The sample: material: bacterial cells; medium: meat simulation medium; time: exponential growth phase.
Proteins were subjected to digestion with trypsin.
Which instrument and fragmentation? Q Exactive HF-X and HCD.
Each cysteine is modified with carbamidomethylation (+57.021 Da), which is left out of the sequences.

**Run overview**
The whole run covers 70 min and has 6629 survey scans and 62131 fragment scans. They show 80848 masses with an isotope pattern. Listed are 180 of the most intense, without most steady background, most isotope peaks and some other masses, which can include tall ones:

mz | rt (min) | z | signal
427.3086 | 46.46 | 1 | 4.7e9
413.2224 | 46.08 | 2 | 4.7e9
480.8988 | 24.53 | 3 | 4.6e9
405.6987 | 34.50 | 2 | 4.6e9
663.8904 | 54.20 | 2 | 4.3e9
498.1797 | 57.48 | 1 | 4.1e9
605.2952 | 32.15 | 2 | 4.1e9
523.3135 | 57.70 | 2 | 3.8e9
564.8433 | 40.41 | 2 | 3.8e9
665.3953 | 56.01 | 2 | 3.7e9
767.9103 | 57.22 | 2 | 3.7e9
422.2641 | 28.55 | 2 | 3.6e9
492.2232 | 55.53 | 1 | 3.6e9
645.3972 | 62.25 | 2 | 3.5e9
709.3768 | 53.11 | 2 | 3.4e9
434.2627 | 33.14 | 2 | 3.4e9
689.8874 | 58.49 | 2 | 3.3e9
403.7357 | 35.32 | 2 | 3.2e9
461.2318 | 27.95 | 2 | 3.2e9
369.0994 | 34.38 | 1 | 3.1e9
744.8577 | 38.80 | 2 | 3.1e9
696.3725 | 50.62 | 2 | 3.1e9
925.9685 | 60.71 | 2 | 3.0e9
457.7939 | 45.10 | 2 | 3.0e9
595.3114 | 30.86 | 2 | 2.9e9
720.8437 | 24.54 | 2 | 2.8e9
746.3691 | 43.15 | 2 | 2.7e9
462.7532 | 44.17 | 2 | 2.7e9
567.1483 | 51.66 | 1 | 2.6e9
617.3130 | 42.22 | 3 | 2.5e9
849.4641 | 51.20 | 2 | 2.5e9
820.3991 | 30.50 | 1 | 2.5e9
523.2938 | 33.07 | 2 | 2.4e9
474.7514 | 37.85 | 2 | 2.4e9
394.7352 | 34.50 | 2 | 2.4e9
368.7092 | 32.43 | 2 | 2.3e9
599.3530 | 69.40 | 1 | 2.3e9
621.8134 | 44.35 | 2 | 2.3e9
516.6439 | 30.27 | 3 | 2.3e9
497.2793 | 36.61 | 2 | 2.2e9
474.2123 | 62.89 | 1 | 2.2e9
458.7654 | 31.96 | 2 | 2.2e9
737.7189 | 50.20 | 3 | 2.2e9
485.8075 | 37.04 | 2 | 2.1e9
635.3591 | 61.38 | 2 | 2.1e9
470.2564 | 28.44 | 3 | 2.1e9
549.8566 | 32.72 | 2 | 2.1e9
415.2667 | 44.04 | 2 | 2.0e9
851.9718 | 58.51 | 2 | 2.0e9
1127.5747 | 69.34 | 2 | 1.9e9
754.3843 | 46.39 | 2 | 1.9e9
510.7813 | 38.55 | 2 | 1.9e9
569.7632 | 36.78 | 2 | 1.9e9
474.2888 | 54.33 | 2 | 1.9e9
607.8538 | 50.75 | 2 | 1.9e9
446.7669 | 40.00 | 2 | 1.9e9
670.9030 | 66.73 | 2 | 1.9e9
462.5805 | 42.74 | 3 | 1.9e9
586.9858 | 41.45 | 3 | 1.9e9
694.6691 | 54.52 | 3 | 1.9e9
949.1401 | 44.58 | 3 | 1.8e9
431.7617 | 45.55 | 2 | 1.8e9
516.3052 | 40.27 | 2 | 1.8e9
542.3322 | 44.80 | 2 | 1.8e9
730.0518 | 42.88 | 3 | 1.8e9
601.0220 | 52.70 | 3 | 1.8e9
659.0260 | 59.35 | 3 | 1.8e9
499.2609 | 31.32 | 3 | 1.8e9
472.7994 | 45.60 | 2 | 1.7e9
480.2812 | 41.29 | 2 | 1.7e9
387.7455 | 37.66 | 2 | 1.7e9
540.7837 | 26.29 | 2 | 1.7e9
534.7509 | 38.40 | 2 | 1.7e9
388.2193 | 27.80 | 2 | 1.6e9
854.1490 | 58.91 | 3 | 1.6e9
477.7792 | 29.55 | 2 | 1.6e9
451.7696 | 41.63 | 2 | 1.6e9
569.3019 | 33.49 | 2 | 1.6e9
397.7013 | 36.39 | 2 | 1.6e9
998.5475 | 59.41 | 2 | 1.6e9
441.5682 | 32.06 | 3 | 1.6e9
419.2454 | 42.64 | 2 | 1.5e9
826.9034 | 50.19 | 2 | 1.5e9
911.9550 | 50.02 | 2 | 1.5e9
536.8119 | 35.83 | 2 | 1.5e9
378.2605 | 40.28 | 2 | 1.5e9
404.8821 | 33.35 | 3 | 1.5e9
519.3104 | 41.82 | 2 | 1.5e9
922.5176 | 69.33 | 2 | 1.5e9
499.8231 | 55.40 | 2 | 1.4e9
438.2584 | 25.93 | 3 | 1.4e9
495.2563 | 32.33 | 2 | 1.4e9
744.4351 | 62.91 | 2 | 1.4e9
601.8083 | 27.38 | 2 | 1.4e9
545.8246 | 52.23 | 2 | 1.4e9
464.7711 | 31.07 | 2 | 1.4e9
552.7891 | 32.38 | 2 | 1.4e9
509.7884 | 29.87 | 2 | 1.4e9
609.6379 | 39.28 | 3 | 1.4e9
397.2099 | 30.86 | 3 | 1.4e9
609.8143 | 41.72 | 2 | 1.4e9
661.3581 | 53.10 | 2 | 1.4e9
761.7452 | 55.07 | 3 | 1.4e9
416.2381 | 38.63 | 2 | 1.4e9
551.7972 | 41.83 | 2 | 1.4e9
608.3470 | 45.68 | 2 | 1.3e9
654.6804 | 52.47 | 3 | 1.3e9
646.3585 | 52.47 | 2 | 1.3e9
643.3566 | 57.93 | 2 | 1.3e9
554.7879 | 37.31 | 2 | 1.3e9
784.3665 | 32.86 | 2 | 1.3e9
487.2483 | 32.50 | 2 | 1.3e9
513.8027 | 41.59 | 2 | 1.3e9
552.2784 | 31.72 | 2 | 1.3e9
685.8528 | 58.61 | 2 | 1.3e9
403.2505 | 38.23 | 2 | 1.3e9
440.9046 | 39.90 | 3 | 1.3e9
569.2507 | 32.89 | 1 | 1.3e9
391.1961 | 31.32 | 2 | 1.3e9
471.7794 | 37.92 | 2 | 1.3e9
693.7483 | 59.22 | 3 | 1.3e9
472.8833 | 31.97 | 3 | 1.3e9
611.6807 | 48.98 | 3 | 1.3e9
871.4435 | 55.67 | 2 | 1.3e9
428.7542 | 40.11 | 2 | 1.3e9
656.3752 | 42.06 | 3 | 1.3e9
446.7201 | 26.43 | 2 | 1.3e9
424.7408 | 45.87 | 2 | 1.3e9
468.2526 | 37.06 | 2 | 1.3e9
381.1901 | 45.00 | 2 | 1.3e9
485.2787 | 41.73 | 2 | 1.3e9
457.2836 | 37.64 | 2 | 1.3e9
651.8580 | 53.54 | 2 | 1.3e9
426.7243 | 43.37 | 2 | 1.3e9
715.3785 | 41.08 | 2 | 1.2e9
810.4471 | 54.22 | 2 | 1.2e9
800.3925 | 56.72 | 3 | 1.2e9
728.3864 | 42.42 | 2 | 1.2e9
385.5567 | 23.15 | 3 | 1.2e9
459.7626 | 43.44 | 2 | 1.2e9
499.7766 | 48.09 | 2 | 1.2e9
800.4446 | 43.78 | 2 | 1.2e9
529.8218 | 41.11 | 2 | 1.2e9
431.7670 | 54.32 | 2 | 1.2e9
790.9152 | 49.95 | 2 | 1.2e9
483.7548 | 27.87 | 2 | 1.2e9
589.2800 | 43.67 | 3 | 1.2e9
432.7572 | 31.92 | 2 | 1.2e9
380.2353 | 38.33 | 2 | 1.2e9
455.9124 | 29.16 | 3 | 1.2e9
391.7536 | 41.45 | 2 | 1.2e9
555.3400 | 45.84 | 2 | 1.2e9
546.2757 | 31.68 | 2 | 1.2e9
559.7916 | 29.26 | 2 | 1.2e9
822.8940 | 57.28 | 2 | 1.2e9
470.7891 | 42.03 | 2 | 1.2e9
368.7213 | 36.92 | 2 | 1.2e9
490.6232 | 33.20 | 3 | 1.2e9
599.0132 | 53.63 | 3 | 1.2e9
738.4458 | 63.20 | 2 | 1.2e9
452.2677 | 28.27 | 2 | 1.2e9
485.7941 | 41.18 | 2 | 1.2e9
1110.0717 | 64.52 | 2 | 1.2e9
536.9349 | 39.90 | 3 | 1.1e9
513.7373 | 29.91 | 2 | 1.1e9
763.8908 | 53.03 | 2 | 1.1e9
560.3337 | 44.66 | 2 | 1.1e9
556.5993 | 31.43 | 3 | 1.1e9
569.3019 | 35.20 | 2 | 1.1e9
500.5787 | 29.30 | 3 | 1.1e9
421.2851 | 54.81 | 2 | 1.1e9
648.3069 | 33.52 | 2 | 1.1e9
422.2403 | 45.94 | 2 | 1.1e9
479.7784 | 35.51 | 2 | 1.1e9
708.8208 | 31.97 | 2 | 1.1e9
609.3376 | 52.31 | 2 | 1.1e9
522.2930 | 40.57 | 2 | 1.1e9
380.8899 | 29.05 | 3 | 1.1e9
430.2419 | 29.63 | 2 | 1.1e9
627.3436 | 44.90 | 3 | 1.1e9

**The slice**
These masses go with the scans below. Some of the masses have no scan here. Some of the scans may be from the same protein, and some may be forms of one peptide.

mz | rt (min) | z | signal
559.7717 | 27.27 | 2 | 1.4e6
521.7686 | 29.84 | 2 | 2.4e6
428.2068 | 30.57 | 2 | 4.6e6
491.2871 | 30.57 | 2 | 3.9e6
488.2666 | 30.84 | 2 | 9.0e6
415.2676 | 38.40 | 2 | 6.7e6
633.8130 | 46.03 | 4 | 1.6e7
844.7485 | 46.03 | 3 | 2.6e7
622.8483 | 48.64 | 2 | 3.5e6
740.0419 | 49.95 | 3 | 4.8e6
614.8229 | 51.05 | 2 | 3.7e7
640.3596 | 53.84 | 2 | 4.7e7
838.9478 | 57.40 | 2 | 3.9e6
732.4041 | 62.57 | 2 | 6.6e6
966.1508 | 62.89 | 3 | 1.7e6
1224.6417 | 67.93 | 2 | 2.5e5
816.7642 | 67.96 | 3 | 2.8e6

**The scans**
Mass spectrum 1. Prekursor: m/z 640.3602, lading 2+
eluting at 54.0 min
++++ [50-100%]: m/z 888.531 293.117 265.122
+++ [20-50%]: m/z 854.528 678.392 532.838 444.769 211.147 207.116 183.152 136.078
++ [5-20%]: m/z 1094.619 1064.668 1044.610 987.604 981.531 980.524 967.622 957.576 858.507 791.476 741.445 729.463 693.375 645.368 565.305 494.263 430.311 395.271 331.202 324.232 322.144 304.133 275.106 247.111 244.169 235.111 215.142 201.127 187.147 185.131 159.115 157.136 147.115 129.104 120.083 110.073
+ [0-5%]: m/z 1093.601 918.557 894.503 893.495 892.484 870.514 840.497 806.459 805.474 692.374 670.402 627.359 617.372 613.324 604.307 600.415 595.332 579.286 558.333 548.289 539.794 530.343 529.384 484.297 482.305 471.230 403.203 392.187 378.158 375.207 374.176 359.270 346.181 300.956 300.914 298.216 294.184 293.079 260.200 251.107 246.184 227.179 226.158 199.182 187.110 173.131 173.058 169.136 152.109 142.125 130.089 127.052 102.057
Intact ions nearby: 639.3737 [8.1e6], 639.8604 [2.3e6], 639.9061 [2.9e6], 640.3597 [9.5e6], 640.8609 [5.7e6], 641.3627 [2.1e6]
Best hit: EYVPLLAYSPK, secure
Interpreted peaks: 102.057 [a(1)+]; 129.104 [y(1)-H2O+]; 130.089 [y(1)-NH3+]; 136.078 [Imm-Y]; 147.115 [y(1)+]; 157.136 [internal-LA-CO]; 183.152 [internal-PL-CO]; 185.131 [internal-LA]; 199.182 [internal-LL-CO]; 211.147 [internal-PL]; 226.158 [y(2)-H2O+]; 227.179 [internal-LL]; 244.169 [y(2)+]; 251.107 [internal-YS]; 265.122 [a(2)+]; 275.106 [b(2)-H2O+]; 293.117 [b(2)+]; 298.216 [internal-LLA]; 324.232 [internal-PLL]; 331.202 [y(3)+]; 374.176 [b(3)-H2O+]; 392.187 [b(3)+]; 395.271 [internal-PLLA]; 444.769 [y(8)++]; 471.230 [b(4)-H2O+]; 494.263 [y(4)+]; 558.333 [internal-PLLAY]; 565.305 [y(5)+]; 645.368 [internal-PLLAYS]; 678.392 [y(6)+]; 791.476 [y(7)+]; 870.514 [y(8)-H2O+]; 888.531 [y(8)+]; 987.604 [y(9)+]
Likely co-fragmented peptide: AYSVEEAVALVK (2+), giving 235.111 [b(2)+]; 246.184 [y(2)+]; 322.144 [b(3)+]; 359.270 [y(3)+]; 430.311 [y(4)+]; 600.415 [y(6)+]; 729.463 [y(7)+]; 858.507 [y(8)+]; 957.576 [y(9)+]; 1044.610 [y(10)+]

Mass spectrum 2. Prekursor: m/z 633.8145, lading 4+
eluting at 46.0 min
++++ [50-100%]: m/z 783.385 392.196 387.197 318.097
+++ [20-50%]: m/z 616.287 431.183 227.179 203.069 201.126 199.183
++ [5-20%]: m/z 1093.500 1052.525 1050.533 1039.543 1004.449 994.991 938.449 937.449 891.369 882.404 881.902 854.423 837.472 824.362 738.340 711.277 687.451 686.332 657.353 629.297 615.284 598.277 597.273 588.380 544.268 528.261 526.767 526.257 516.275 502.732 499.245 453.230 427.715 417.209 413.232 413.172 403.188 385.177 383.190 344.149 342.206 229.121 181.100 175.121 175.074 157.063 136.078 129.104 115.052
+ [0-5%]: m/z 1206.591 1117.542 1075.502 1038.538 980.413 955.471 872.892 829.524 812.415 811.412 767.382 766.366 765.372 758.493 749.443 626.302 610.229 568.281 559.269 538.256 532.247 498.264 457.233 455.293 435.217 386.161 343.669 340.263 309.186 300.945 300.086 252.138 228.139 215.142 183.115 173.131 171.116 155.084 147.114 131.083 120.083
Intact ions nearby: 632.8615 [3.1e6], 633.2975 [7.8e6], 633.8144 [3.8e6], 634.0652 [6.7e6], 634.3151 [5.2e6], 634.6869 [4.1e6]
Best hit: SDDLLLITADHGNDPTAPGTDHTR, secure
Interpreted peaks: 155.084 [internal-PG]; 175.074 [a(2)+]; 175.121 [y(1)+]; 199.183 [internal-LL-CO]; 201.126 [internal-DL-CO]; 203.069 [b(2)+]; 215.142 [internal-IT]; 227.179 [internal-LL]; 229.121 [internal-DL]; 300.086 [b(3)-H2O+]; 318.097 [b(3)+]; 340.263 [internal-LLL]; 342.206 [internal-DLL]; 343.669 [y(6)++]; 344.149 [internal-DDL]; 383.190 [y(7)-H2O++]; 385.177 [internal-DPTA]; 392.196 [y(7)++]; 403.188 [a(4)+]; 413.172 [b(4)-H2O+]; 413.232 [y(3)+]; 427.715 [y(8)++]; 431.183 [b(4)+]; 455.293 [internal-DLLL]; 457.233 [internal-DDLL]; 516.275 [a(5)+]; 526.257 [b(5)-H2O+]; 526.767 [y(10)++]; 528.261 [y(4)+]; 544.268 [b(5)+]; 657.353 [b(6)+]; 686.332 [y(6)+]; 738.340 [y(14)++]; 765.372 [y(7)-H2O+]; 783.385 [y(7)+]; 854.423 [y(8)+]; 872.892 [y(17)-H2O++]; 881.902 [y(17)++]; 882.404 [y(17)++ isotope]; 938.449 [y(18)++]; 955.471 [y(9)+]; 994.991 [y(19)++]; 1039.543 [b(10)-H2O+]; 1052.525 [y(10)+]

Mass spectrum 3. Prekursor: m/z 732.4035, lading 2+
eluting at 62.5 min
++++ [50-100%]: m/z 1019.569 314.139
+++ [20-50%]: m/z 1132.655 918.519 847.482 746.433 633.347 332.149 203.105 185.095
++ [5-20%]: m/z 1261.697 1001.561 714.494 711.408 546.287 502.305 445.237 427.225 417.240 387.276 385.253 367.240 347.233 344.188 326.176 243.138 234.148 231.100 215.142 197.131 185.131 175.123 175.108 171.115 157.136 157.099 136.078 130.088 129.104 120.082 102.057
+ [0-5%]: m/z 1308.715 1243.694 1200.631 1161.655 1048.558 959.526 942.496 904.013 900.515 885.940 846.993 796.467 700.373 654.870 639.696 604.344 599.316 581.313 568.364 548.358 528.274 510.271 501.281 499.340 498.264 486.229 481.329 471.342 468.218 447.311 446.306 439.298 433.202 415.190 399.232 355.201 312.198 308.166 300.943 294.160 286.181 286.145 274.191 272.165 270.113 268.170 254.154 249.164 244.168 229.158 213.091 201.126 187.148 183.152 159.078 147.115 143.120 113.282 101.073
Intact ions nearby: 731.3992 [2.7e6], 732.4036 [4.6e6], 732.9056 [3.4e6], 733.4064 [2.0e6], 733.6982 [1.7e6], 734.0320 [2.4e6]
Best hit: TTEITATLMDLVR, secure
Interpreted peaks: 102.057 [Imm-E]; 175.108 [a(2)+]; 175.123 [y(1)+]; 185.095 [b(2)-H2O+]; 187.148 [internal-IT-CO]; 197.131 [internal-IT-H2O]; 203.105 [b(2)+]; 213.091 [internal-TE-H2O]; 215.142 [internal-IT]; 231.100 [internal-TE]; 243.138 [internal-EI]; 268.170 [internal-ITA-H2O]; 274.191 [y(2)+]; 286.181 [internal-ITA]; 314.139 [b(3)-H2O+]; 326.176 [internal-TEI-H2O]; 332.149 [b(3)+]; 344.188 [internal-TEI]; 387.276 [y(3)+]; 417.240 [a(4)+]; 427.225 [b(4)-H2O+]; 445.237 [b(4)+]; 501.281 [y(9)-H2O++]; 502.305 [y(4)+]; 528.274 [b(5)-H2O+]; 546.287 [b(5)+]; 599.316 [b(6)-H2O+]; 633.347 [y(5)+]; 746.433 [y(6)+]; 847.482 [y(7)+]; 900.515 [y(8)-H2O+]; 918.519 [y(8)+]; 1001.561 [y(9)-H2O+]; 1019.569 [y(9)+]; 1132.655 [y(10)+]; 1243.694 [y(11)-H2O+]; 1261.697 [y(11)+]

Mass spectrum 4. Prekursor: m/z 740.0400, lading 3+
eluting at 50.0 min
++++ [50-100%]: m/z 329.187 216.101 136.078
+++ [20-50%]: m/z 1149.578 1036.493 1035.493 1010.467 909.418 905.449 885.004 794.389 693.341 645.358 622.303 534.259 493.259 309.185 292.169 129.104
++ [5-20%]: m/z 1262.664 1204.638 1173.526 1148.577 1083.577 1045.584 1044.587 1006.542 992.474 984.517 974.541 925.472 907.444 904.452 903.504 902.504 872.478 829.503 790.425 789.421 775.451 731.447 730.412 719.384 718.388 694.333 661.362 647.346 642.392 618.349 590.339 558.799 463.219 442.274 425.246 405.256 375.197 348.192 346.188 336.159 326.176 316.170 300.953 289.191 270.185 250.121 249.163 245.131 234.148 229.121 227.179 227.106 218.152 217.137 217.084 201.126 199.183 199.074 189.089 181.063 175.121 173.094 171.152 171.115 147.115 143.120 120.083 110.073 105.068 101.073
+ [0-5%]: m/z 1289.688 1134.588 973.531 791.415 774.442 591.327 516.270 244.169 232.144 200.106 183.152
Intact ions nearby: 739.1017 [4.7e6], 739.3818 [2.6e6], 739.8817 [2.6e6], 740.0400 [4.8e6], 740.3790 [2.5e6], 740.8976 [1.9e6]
Best hit: YKIPEVVTNYTDTAEFNGR with an M+1 precursor, favoured; or YKIPEVVTN[Deamidated]YTDTAEFNGR, outside chance
The extra dalton could be deamidation or an isotope peak.
Interpreted peaks for the first candidate: 120.083 [Imm-F]; 136.078 [Imm-Y]; 175.121 [y(1)+]; 232.144 [y(2)+]; 292.169 [b(2)+]; 326.176 [internal-PEV]; 346.188 [y(3)+]; 405.256 [b(3)+]; 425.246 [internal-PEVV]; 493.259 [y(4)+]; 622.303 [y(5)+]; 693.341 [y(6)+]; 794.389 [y(7)+]; 909.418 [y(8)+]; 1010.467 [y(9)+]; 1044.587 [b(9)+]; 1045.584 [b(9)+ isotope]; 1173.526 [y(10)+]

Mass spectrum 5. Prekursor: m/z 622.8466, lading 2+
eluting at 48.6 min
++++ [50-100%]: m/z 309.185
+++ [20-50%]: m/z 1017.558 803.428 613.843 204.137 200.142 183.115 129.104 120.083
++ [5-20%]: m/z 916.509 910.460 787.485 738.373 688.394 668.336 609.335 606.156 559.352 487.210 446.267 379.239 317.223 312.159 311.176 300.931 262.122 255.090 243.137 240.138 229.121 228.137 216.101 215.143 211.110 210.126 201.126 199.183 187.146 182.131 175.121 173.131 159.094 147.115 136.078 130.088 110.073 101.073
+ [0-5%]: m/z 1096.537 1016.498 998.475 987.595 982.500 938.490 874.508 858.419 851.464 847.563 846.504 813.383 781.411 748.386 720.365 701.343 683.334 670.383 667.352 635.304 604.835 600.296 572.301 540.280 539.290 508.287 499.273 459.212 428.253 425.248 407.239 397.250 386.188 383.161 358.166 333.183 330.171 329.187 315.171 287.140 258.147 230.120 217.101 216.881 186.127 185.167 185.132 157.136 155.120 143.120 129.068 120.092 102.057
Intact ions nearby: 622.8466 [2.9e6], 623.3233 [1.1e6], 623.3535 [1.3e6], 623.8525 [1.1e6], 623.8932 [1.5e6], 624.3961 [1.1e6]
Best hit: QVTIDEIEIGK, secure
Interpreted peaks: 101.073 [a(1)+]; 102.057 [Imm-E]; 129.104 [y(1)-H2O+]; 130.088 [y(1)-NH3+]; 147.115 [y(1)+]; 186.127 [y(2)-H2O+]; 200.142 [a(2)+]; 204.137 [y(2)+]; 210.126 [b(2)-H2O+]; 211.110 [b(2)-NH3+]; 228.137 [b(2)+]; 311.176 [b(3)-H2O+]; 312.159 [b(3)-NH3+]; 317.223 [y(3)+]; 329.187 [b(3)+]; 330.171 [internal-TID]; 358.166 [internal-IDE]; 425.248 [b(4)-NH3+]; 428.253 [y(4)-H2O+]; 446.267 [y(4)+]; 459.212 [internal-TIDE]; 487.210 [internal-DEIE]; 539.290 [b(5)-H2O+]; 559.352 [y(5)+]; 613.843 [precursor-H2O++]; 668.336 [b(6)-H2O+]; 670.383 [y(6)-H2O+]; 688.394 [y(6)+]; 803.428 [y(7)+]; 910.460 [b(8)-H2O+]; 916.509 [y(8)+]; 1017.558 [y(9)+]
Likely co-fragmented peptide: FTHISTGGGASLEYLEGK (3+), giving 333.183 [y(3)+]; 386.188 [b(3)+]; 499.273 [b(4)+]; 609.335 [y(5)+]; 738.373 [y(6)+]; 851.464 [y(7)+]; 858.419 [b(9)+]; 938.490 [y(8)+]; 1016.498 [b(11)+]

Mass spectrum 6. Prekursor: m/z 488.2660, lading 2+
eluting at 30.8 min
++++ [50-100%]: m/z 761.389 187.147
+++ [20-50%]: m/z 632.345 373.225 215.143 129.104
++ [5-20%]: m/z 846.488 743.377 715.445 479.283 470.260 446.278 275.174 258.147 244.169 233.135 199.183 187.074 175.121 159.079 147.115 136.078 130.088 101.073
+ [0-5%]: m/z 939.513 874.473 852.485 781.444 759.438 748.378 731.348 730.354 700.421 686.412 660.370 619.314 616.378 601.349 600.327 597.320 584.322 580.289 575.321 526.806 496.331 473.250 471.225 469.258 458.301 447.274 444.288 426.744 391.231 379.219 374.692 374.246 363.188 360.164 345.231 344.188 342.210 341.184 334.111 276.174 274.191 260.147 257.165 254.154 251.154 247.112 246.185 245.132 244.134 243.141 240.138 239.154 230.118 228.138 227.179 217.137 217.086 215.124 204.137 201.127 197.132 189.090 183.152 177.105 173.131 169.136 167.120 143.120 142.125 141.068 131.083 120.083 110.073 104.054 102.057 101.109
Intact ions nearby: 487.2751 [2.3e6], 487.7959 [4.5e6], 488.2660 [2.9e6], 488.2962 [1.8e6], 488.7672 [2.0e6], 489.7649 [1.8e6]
Best hit: TLEGETAVR, secure
Interpreted peaks: 102.057 [Imm-E]; 159.079 [internal-EG-CO]; 175.121 [y(1)+]; 187.074 [internal-EG]; 187.147 [a(2)+]; 197.132 [b(2)-H2O+]; 215.143 [b(2)+]; 257.165 [y(2)-NH3+]; 274.191 [y(2)+]; 344.188 [b(3)+]; 345.231 [y(3)+]; 446.278 [y(4)+]; 575.321 [y(5)+]; 632.345 [y(6)+]; 743.377 [y(7)-H2O+]; 761.389 [y(7)+]; 874.473 [y(8)+]
Likely co-fragmented peptide: KMVEIVQK (2+), giving 147.115 [y(1)+]; 260.147 [b(2)+]; 275.174 [y(2)+]; 374.246 [y(3)+]; 601.349 [b(5)+]; 616.378 [y(5)+]; 715.445 [y(6)+]; 846.488 [y(7)+]

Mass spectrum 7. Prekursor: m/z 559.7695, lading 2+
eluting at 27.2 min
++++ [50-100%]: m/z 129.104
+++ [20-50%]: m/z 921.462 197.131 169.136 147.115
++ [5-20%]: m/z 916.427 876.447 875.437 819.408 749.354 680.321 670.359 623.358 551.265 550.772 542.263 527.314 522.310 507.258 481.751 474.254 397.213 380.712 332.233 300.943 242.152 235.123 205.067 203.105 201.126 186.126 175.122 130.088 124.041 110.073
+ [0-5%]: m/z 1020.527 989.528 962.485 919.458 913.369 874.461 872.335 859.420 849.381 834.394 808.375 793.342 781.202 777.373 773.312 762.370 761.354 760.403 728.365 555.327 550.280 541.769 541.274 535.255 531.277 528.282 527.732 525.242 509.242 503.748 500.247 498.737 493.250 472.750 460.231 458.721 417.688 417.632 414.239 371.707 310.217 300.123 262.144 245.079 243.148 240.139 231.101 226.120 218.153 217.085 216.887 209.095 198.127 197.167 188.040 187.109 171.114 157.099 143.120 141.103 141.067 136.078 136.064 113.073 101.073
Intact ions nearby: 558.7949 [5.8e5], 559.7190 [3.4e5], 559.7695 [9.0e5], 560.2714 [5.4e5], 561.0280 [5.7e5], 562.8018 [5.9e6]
Best hit: unknown

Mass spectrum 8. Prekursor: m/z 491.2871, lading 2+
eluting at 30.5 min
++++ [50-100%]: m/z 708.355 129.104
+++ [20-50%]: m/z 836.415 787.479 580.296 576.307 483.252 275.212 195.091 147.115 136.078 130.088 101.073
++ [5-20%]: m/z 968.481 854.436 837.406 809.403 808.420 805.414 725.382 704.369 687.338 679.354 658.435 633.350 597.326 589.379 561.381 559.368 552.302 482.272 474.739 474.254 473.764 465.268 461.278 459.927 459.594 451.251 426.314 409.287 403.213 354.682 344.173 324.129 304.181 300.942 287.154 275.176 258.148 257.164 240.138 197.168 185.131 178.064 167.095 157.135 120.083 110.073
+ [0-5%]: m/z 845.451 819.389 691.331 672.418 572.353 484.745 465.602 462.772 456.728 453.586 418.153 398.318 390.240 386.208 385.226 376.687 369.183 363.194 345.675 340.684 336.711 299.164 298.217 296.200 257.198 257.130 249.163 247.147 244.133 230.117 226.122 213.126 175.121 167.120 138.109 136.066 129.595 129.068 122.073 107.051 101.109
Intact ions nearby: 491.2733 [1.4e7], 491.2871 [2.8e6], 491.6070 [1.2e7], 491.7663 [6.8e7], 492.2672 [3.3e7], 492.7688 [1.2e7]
Best hit: GHEVTAIVR, probable
Interpreted peaks: 110.073 [Imm-H]; 167.095 [a(2)+]; 175.121 [y(1)+]; 195.091 [b(2)+]; 257.164 [y(2)-NH3+]; 324.129 [b(3)+]; 354.682 [b(7)++]; 385.226 [y(7)-H2O++]; 462.772 [y(8)++]; 482.272 [precursor-H2O++]; 559.368 [y(5)+]; 658.435 [y(6)+]; 708.355 [b(7)+]; 787.479 [y(7)+]

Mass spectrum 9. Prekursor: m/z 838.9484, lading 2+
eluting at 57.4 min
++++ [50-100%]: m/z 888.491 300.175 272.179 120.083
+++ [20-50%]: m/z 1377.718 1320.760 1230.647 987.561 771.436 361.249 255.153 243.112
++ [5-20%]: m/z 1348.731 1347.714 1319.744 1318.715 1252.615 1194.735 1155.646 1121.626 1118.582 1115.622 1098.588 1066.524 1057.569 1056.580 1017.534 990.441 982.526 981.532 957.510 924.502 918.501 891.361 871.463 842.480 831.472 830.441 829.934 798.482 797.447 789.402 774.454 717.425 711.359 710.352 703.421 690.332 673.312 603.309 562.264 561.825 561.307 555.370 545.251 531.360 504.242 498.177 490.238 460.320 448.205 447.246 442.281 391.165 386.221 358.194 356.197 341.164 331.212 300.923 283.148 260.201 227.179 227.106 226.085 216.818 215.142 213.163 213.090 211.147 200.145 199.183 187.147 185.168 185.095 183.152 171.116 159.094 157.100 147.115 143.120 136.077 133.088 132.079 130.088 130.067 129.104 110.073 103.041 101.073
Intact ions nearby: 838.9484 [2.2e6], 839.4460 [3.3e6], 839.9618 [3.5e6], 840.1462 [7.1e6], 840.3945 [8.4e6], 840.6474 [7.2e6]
Best hit: WLFDQVGNGEAVTLK, secure
Interpreted peaks: 101.073 [Imm-Q]; 120.083 [Imm-F]; 129.104 [y(1)-H2O+]; 130.088 [y(1)-NH3+]; 143.120 [internal-AV-CO]; 147.115 [y(1)+]; 157.100 [internal-VG]; 159.094 [Imm-W]; 171.116 [internal-AV]; 187.147 [internal-TL-CO]; 215.142 [internal-TL]; 260.201 [y(2)+]; 272.179 [a(2)+]; 300.175 [b(2)+]; 361.249 [y(3)+]; 391.165 [internal-FDQ]; 447.246 [b(3)+]; 460.320 [y(4)+]; 490.238 [internal-FDQV]; 531.360 [y(5)+]; 673.312 [b(5)-NH3+]; 690.332 [b(5)+]; 717.425 [y(7)+]; 789.402 [b(6)+]; 829.934 [precursor-H2O++]; 830.441 [precursor-NH3++]; 831.472 [y(8)+]; 871.463 [y(9)-NH3+]; 888.491 [y(9)+]; 987.561 [y(10)+]; 1098.588 [y(11)-NH3+]; 1115.622 [y(11)+]; 1230.647 [y(12)+]; 1377.718 [y(13)+]

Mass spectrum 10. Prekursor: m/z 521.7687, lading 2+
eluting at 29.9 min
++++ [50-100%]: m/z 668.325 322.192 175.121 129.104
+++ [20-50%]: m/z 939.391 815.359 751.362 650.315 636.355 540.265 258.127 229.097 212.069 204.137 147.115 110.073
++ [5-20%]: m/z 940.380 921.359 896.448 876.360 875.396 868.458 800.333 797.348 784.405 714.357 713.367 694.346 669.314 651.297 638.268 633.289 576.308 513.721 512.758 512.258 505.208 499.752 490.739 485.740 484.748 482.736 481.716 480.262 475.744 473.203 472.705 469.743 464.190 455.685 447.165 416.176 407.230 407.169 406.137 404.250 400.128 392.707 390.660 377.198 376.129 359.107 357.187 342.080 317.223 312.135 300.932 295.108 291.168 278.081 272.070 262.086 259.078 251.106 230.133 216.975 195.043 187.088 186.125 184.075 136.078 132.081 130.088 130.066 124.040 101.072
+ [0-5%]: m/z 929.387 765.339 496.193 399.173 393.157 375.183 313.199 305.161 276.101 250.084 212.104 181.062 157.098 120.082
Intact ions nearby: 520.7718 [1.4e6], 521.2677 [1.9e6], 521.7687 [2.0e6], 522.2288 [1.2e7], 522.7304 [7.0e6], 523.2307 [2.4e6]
Best hit: AWAHGDLSGK with an M+1 precursor, secure
Interpreted peaks: 110.073 [Imm-H]; 129.104 [y(1)-H2O+]; 130.088 [y(1)-NH3+]; 147.115 [y(1)+]; 186.125 [y(2)-H2O+]; 204.137 [y(2)+]; 230.133 [a(2)+]; 258.127 [b(2)+]; 291.168 [y(3)+]; 357.187 [y(7)++]; 392.707 [y(8)++]; 512.258 [precursor-H2O++]; 512.758 [precursor-NH3++]; 576.308 [y(6)+]; 713.367 [y(7)+]; 751.362 [b(7)+]; 784.405 [y(8)+]

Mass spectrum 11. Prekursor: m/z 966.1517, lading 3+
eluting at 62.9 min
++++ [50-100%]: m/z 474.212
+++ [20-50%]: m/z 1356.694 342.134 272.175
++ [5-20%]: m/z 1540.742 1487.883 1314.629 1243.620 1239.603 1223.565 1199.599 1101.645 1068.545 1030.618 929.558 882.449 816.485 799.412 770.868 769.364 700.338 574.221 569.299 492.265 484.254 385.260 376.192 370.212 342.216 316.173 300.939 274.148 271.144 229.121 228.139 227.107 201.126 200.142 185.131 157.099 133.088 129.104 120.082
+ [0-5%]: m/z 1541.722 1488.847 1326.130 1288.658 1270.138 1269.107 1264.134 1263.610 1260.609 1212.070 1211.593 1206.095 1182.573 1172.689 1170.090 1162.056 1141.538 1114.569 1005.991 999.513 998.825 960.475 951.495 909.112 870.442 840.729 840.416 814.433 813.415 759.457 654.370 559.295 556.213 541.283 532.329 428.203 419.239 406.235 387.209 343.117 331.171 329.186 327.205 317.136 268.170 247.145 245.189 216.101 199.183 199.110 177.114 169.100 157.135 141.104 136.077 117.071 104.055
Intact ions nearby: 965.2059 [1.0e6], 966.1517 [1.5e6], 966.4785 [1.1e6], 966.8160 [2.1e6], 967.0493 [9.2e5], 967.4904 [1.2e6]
Best hit: DLFVPEHLYELPEDMTPAVMYSATK, probable
Interpreted peaks: 104.055 [Imm-M]; 120.082 [Imm-F]; 129.104 [y(1)-H2O+]; 136.077 [Imm-Y]; 201.126 [a(2)+]; 229.121 [b(2)+]; 268.170 [internal-PAV]; 342.134 [internal-PED]; 376.192 [b(3)+]; 406.235 [y(4)+]; 484.254 [y(9)++]; 569.299 [y(5)+]; 574.221 [internal-PEDMT]; 700.338 [y(6)+]; 769.364 [internal-PEHLYE]; 770.868 [y(14)++]; 799.412 [y(7)+]; 840.416 [b(14)-H2O++]; 870.442 [y(8)+]; 951.495 [b(8)+]; 960.475 [precursor-NH3+++]; 1068.545 [y(10)+]; 1114.569 [b(9)+]; 1182.573 [y(11)-NH3+]; 1199.599 [y(11)+]; 1211.593 [y(21)++]; 1243.620 [b(10)+]; 1314.629 [y(12)+]; 1326.130 [y(23)-NH3++]; 1356.694 [b(11)+]; 1540.742 [y(14)+]

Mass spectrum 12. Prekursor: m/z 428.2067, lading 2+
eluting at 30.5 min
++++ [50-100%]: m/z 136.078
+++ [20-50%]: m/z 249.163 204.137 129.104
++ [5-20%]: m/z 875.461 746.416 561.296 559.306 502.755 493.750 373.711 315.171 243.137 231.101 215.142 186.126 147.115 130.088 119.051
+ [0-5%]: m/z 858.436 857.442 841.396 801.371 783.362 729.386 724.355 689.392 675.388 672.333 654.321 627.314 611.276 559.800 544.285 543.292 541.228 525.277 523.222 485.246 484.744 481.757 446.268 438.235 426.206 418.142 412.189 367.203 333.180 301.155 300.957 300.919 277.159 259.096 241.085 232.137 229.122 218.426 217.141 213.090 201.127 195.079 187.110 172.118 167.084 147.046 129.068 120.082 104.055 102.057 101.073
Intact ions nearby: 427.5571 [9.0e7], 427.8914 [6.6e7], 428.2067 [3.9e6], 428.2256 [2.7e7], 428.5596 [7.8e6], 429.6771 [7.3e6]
Best hit: MIEDYGK, secure
Interpreted peaks: 102.057 [Imm-E]; 104.055 [Imm-M]; 129.104 [y(1)-H2O+]; 130.088 [y(1)-NH3+]; 136.078 [Imm-Y]; 147.115 [y(1)+]; 186.126 [y(2)-H2O+]; 187.110 [y(2)-NH3+]; 204.137 [y(2)+]; 217.141 [a(2)+]; 367.203 [y(3)+]; 611.276 [y(5)+]; 724.355 [y(6)+]
Likely co-fragmented peptide: YIEEGKDLEGK (3+), giving 277.159 [b(2)+]; 333.180 [y(3)+]; 446.268 [y(4)+]; 561.296 [y(5)+]; 689.392 [y(6)+]; 746.416 [y(7)+]; 875.461 [y(8)+]

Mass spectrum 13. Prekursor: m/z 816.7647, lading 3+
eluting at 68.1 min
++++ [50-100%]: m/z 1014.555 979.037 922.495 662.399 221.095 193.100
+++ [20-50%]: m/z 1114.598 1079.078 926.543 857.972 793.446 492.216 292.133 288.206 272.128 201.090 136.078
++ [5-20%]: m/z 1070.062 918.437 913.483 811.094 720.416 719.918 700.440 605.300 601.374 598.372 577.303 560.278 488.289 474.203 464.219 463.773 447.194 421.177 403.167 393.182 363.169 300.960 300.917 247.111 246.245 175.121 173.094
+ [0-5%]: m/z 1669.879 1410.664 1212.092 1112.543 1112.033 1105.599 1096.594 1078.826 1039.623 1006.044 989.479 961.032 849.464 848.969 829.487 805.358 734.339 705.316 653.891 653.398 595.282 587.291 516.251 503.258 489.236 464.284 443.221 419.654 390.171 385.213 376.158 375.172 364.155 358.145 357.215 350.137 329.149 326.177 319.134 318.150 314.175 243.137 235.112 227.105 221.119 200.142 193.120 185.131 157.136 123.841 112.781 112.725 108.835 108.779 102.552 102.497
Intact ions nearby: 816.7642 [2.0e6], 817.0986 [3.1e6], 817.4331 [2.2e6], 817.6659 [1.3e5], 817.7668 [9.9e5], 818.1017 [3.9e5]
Best hit: GYAEAIEEFDQRLPEVLAELR, secure
Interpreted peaks: 136.078 [Imm-Y]; 157.136 [internal-AI-CO]; 173.094 [internal-AE-CO]; 175.121 [y(1)+]; 185.131 [internal-AI]; 193.100 [a(2)+]; 201.090 [internal-AE]; 221.095 [b(2)+]; 227.105 [internal-PE]; 235.112 [internal-YA]; 243.137 [internal-IE]; 272.128 [internal-AEA]; 288.206 [y(2)+]; 292.133 [b(3)+]; 314.175 [internal-EAI]; 326.177 [internal-PEV]; 364.155 [internal-YAE]; 385.213 [internal-AEAI]; 393.182 [a(4)+]; 403.167 [b(4)-H2O+]; 421.177 [b(4)+]; 443.221 [internal-EAIE]; 463.773 [y(8)++]; 464.219 [a(5)+]; 474.203 [b(5)-H2O+]; 488.289 [y(4)+]; 492.216 [b(5)+]; 577.303 [a(6)+]; 587.291 [b(6)-H2O+]; 598.372 [y(10)++]; 601.374 [y(5)+]; 605.300 [b(6)+]; 653.398 [y(11)-H2O++]; 653.891 [y(11)-NH3++]; 662.399 [y(11)++]; 700.440 [y(6)+]; 719.918 [y(12)++]; 720.416 [y(12)++ isotope]; 734.339 [b(7)+]; 793.446 [y(13)++]; 811.094 [precursor-NH3+++]; 829.487 [y(7)+]; 848.969 [y(14)-H2O++]; 849.464 [y(14)-NH3++]; 857.972 [y(14)++]; 913.483 [y(15)-H2O++]; 922.495 [y(15)++]; 926.543 [y(8)+]; 979.037 [y(16)++]; 1006.044 [y(17)-NH3++]; 1014.555 [y(17)++]; 1039.623 [y(9)+]; 1070.062 [y(18)-H2O++]; 1079.078 [y(18)++]; 1105.599 [y(19)-H2O++]; 1114.598 [y(19)++]

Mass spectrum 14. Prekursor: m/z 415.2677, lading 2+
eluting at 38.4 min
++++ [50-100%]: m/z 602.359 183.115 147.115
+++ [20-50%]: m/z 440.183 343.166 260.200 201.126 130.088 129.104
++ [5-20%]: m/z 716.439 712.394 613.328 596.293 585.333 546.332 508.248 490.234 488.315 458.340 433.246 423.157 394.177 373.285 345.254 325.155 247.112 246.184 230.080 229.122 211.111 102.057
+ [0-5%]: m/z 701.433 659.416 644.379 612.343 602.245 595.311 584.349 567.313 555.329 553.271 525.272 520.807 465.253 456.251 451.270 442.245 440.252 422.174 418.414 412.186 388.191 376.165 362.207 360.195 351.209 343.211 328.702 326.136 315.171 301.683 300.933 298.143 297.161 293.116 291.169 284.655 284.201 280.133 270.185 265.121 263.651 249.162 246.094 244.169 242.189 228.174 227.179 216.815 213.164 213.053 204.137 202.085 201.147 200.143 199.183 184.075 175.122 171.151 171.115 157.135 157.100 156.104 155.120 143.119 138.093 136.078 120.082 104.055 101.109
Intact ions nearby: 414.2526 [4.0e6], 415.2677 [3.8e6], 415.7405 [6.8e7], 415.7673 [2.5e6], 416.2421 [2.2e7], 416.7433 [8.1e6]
Best hit: IGIIAASGK, secure
Interpreted peaks: 101.109 [Imm-K]; 129.104 [y(1)-H2O+]; 130.088 [y(1)-NH3+]; 143.119 [a(2)+]; 147.115 [y(1)+]; 171.115 [b(2)+]; 204.137 [y(2)+]; 284.201 [b(3)+]; 291.169 [y(3)+]; 362.207 [y(4)+]; 433.246 [y(5)+]; 546.332 [y(6)+]; 659.416 [y(7)+]; 716.439 [y(8)+]
Likely co-fragmented peptide: EVNDILK (2+), giving 229.122 [b(2)+]; 260.200 [y(2)+]; 343.166 [b(3)+]; 373.285 [y(3)+]; 488.315 [y(4)+]; 602.359 [y(5)+]; 701.433 [y(6)+]

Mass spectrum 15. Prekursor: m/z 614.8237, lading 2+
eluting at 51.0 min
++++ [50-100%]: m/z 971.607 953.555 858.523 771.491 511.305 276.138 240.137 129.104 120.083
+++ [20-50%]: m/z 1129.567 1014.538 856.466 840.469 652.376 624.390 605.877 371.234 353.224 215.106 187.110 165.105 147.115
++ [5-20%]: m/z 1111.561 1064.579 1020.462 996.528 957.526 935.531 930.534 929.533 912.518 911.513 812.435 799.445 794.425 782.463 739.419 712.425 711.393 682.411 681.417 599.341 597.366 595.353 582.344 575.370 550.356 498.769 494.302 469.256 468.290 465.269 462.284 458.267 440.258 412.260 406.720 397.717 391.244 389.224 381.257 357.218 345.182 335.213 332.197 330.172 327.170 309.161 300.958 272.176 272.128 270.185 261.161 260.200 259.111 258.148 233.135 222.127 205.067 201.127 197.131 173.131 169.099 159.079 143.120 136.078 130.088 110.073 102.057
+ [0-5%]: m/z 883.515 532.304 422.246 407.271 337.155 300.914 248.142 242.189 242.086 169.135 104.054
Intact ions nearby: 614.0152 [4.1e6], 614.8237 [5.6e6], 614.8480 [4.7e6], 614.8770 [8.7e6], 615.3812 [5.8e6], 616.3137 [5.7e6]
Best hit: VDGTGFGTSFLK, secure
Interpreted peaks: 120.083 [Imm-F]; 129.104 [y(1)-H2O+]; 130.088 [y(1)-NH3+]; 147.115 [y(1)+]; 187.110 [a(2)+]; 215.106 [b(2)+]; 242.189 [y(2)-H2O+]; 260.200 [y(2)+]; 272.128 [b(3)+]; 407.271 [y(3)+]; 494.302 [y(4)+]; 498.769 [y(10)-H2O++]; 595.353 [y(5)+]; 652.376 [y(6)+]; 799.445 [y(7)+]; 856.466 [y(8)+]; 996.528 [y(10)-H2O+]; 1014.538 [y(10)+]; 1111.561 [y(11)-H2O+]; 1129.567 [y(11)+]
Likely co-fragmented peptide: EKLSPVLAMIK (2+), giving 258.148 [b(2)+]; 371.234 [b(3)+]; 391.244 [y(3)+]; 458.267 [b(4)+]; 462.284 [y(4)+]; 575.370 [y(5)+]; 771.491 [y(7)+]; 858.523 [y(8)+]; 971.607 [y(9)+]

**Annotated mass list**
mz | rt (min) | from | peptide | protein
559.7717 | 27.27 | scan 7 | unknown | -
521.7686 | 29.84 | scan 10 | AWAHGDLSGK with an M+1 precursor | DUF2207 domain-containing protein (A0AAW9JRS7)
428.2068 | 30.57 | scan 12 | MIEDYGK | DUF2207 domain-containing protein (A0AAW9JRS7)
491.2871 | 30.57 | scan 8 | GHEVTAIVR | NAD(P)-dependent oxidoreductase (A0AAW9JXH1)
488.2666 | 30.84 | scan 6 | TLEGETAVR | DUF2207 domain-containing protein (A0AAW9JRS7)
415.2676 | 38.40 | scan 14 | IGIIAASGK | NAD(P)-dependent oxidoreductase (A0AAW9JXH1)
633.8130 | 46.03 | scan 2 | SDDLLLITADHGNDPTAPGTDHTR | deoB
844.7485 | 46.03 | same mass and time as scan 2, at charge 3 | SDDLLLITADHGNDPTAPGTDHTR | deoB
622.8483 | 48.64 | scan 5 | QVTIDEIEIGK | DUF2207 domain-containing protein (A0AAW9JRS7)
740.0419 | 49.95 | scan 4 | YKIPEVVTNYTDTAEFNGR with an M+1 precursor (uncertain) | DUF2207 domain-containing protein (A0AAW9JRS7)
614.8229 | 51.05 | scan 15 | VDGTGFGTSFLK | deoB
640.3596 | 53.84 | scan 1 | EYVPLLAYSPK | deoB
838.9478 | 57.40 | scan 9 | WLFDQVGNGEAVTLK | DUF2207 domain-containing protein (A0AAW9JRS7)
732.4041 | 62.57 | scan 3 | TTEITATLMDLVR | DUF2207 domain-containing protein (A0AAW9JRS7)
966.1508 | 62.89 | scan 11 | DLFVPEHLYELPEDMTPAVMYSATK | DUF2207 domain-containing protein (A0AAW9JRS7)
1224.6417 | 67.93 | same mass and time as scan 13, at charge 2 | GYAEAIEEFDQRLPEVLAELR | deoB
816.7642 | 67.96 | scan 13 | GYAEAIEEFDQRLPEVLAELR | deoB

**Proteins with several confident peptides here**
- Scans 1, 2, 13 and 15: 4 peptides of Phosphopentomutase (deoB, A0AAW9K3T7). These scans cover residues 295-350 and 375-386 of its 389 residues.
- Scans 3, 4, 5, 6, 9, 10, 11 and 12: 8 peptides of DUF2207 domain-containing protein (RAK27_04975, A0AAW9JRS7). These scans cover residues 131-149, 179-188, 287-311, 317-329, 332-342, 373-394 and 486-494 of its 618 residues.
- Scans 8 and 14: 2 peptides of NAD(P)-dependent oxidoreductase (RAK27_11660, A0AAW9JXH1). These scans cover residues 3-11 and 24-32 of its 211 residues.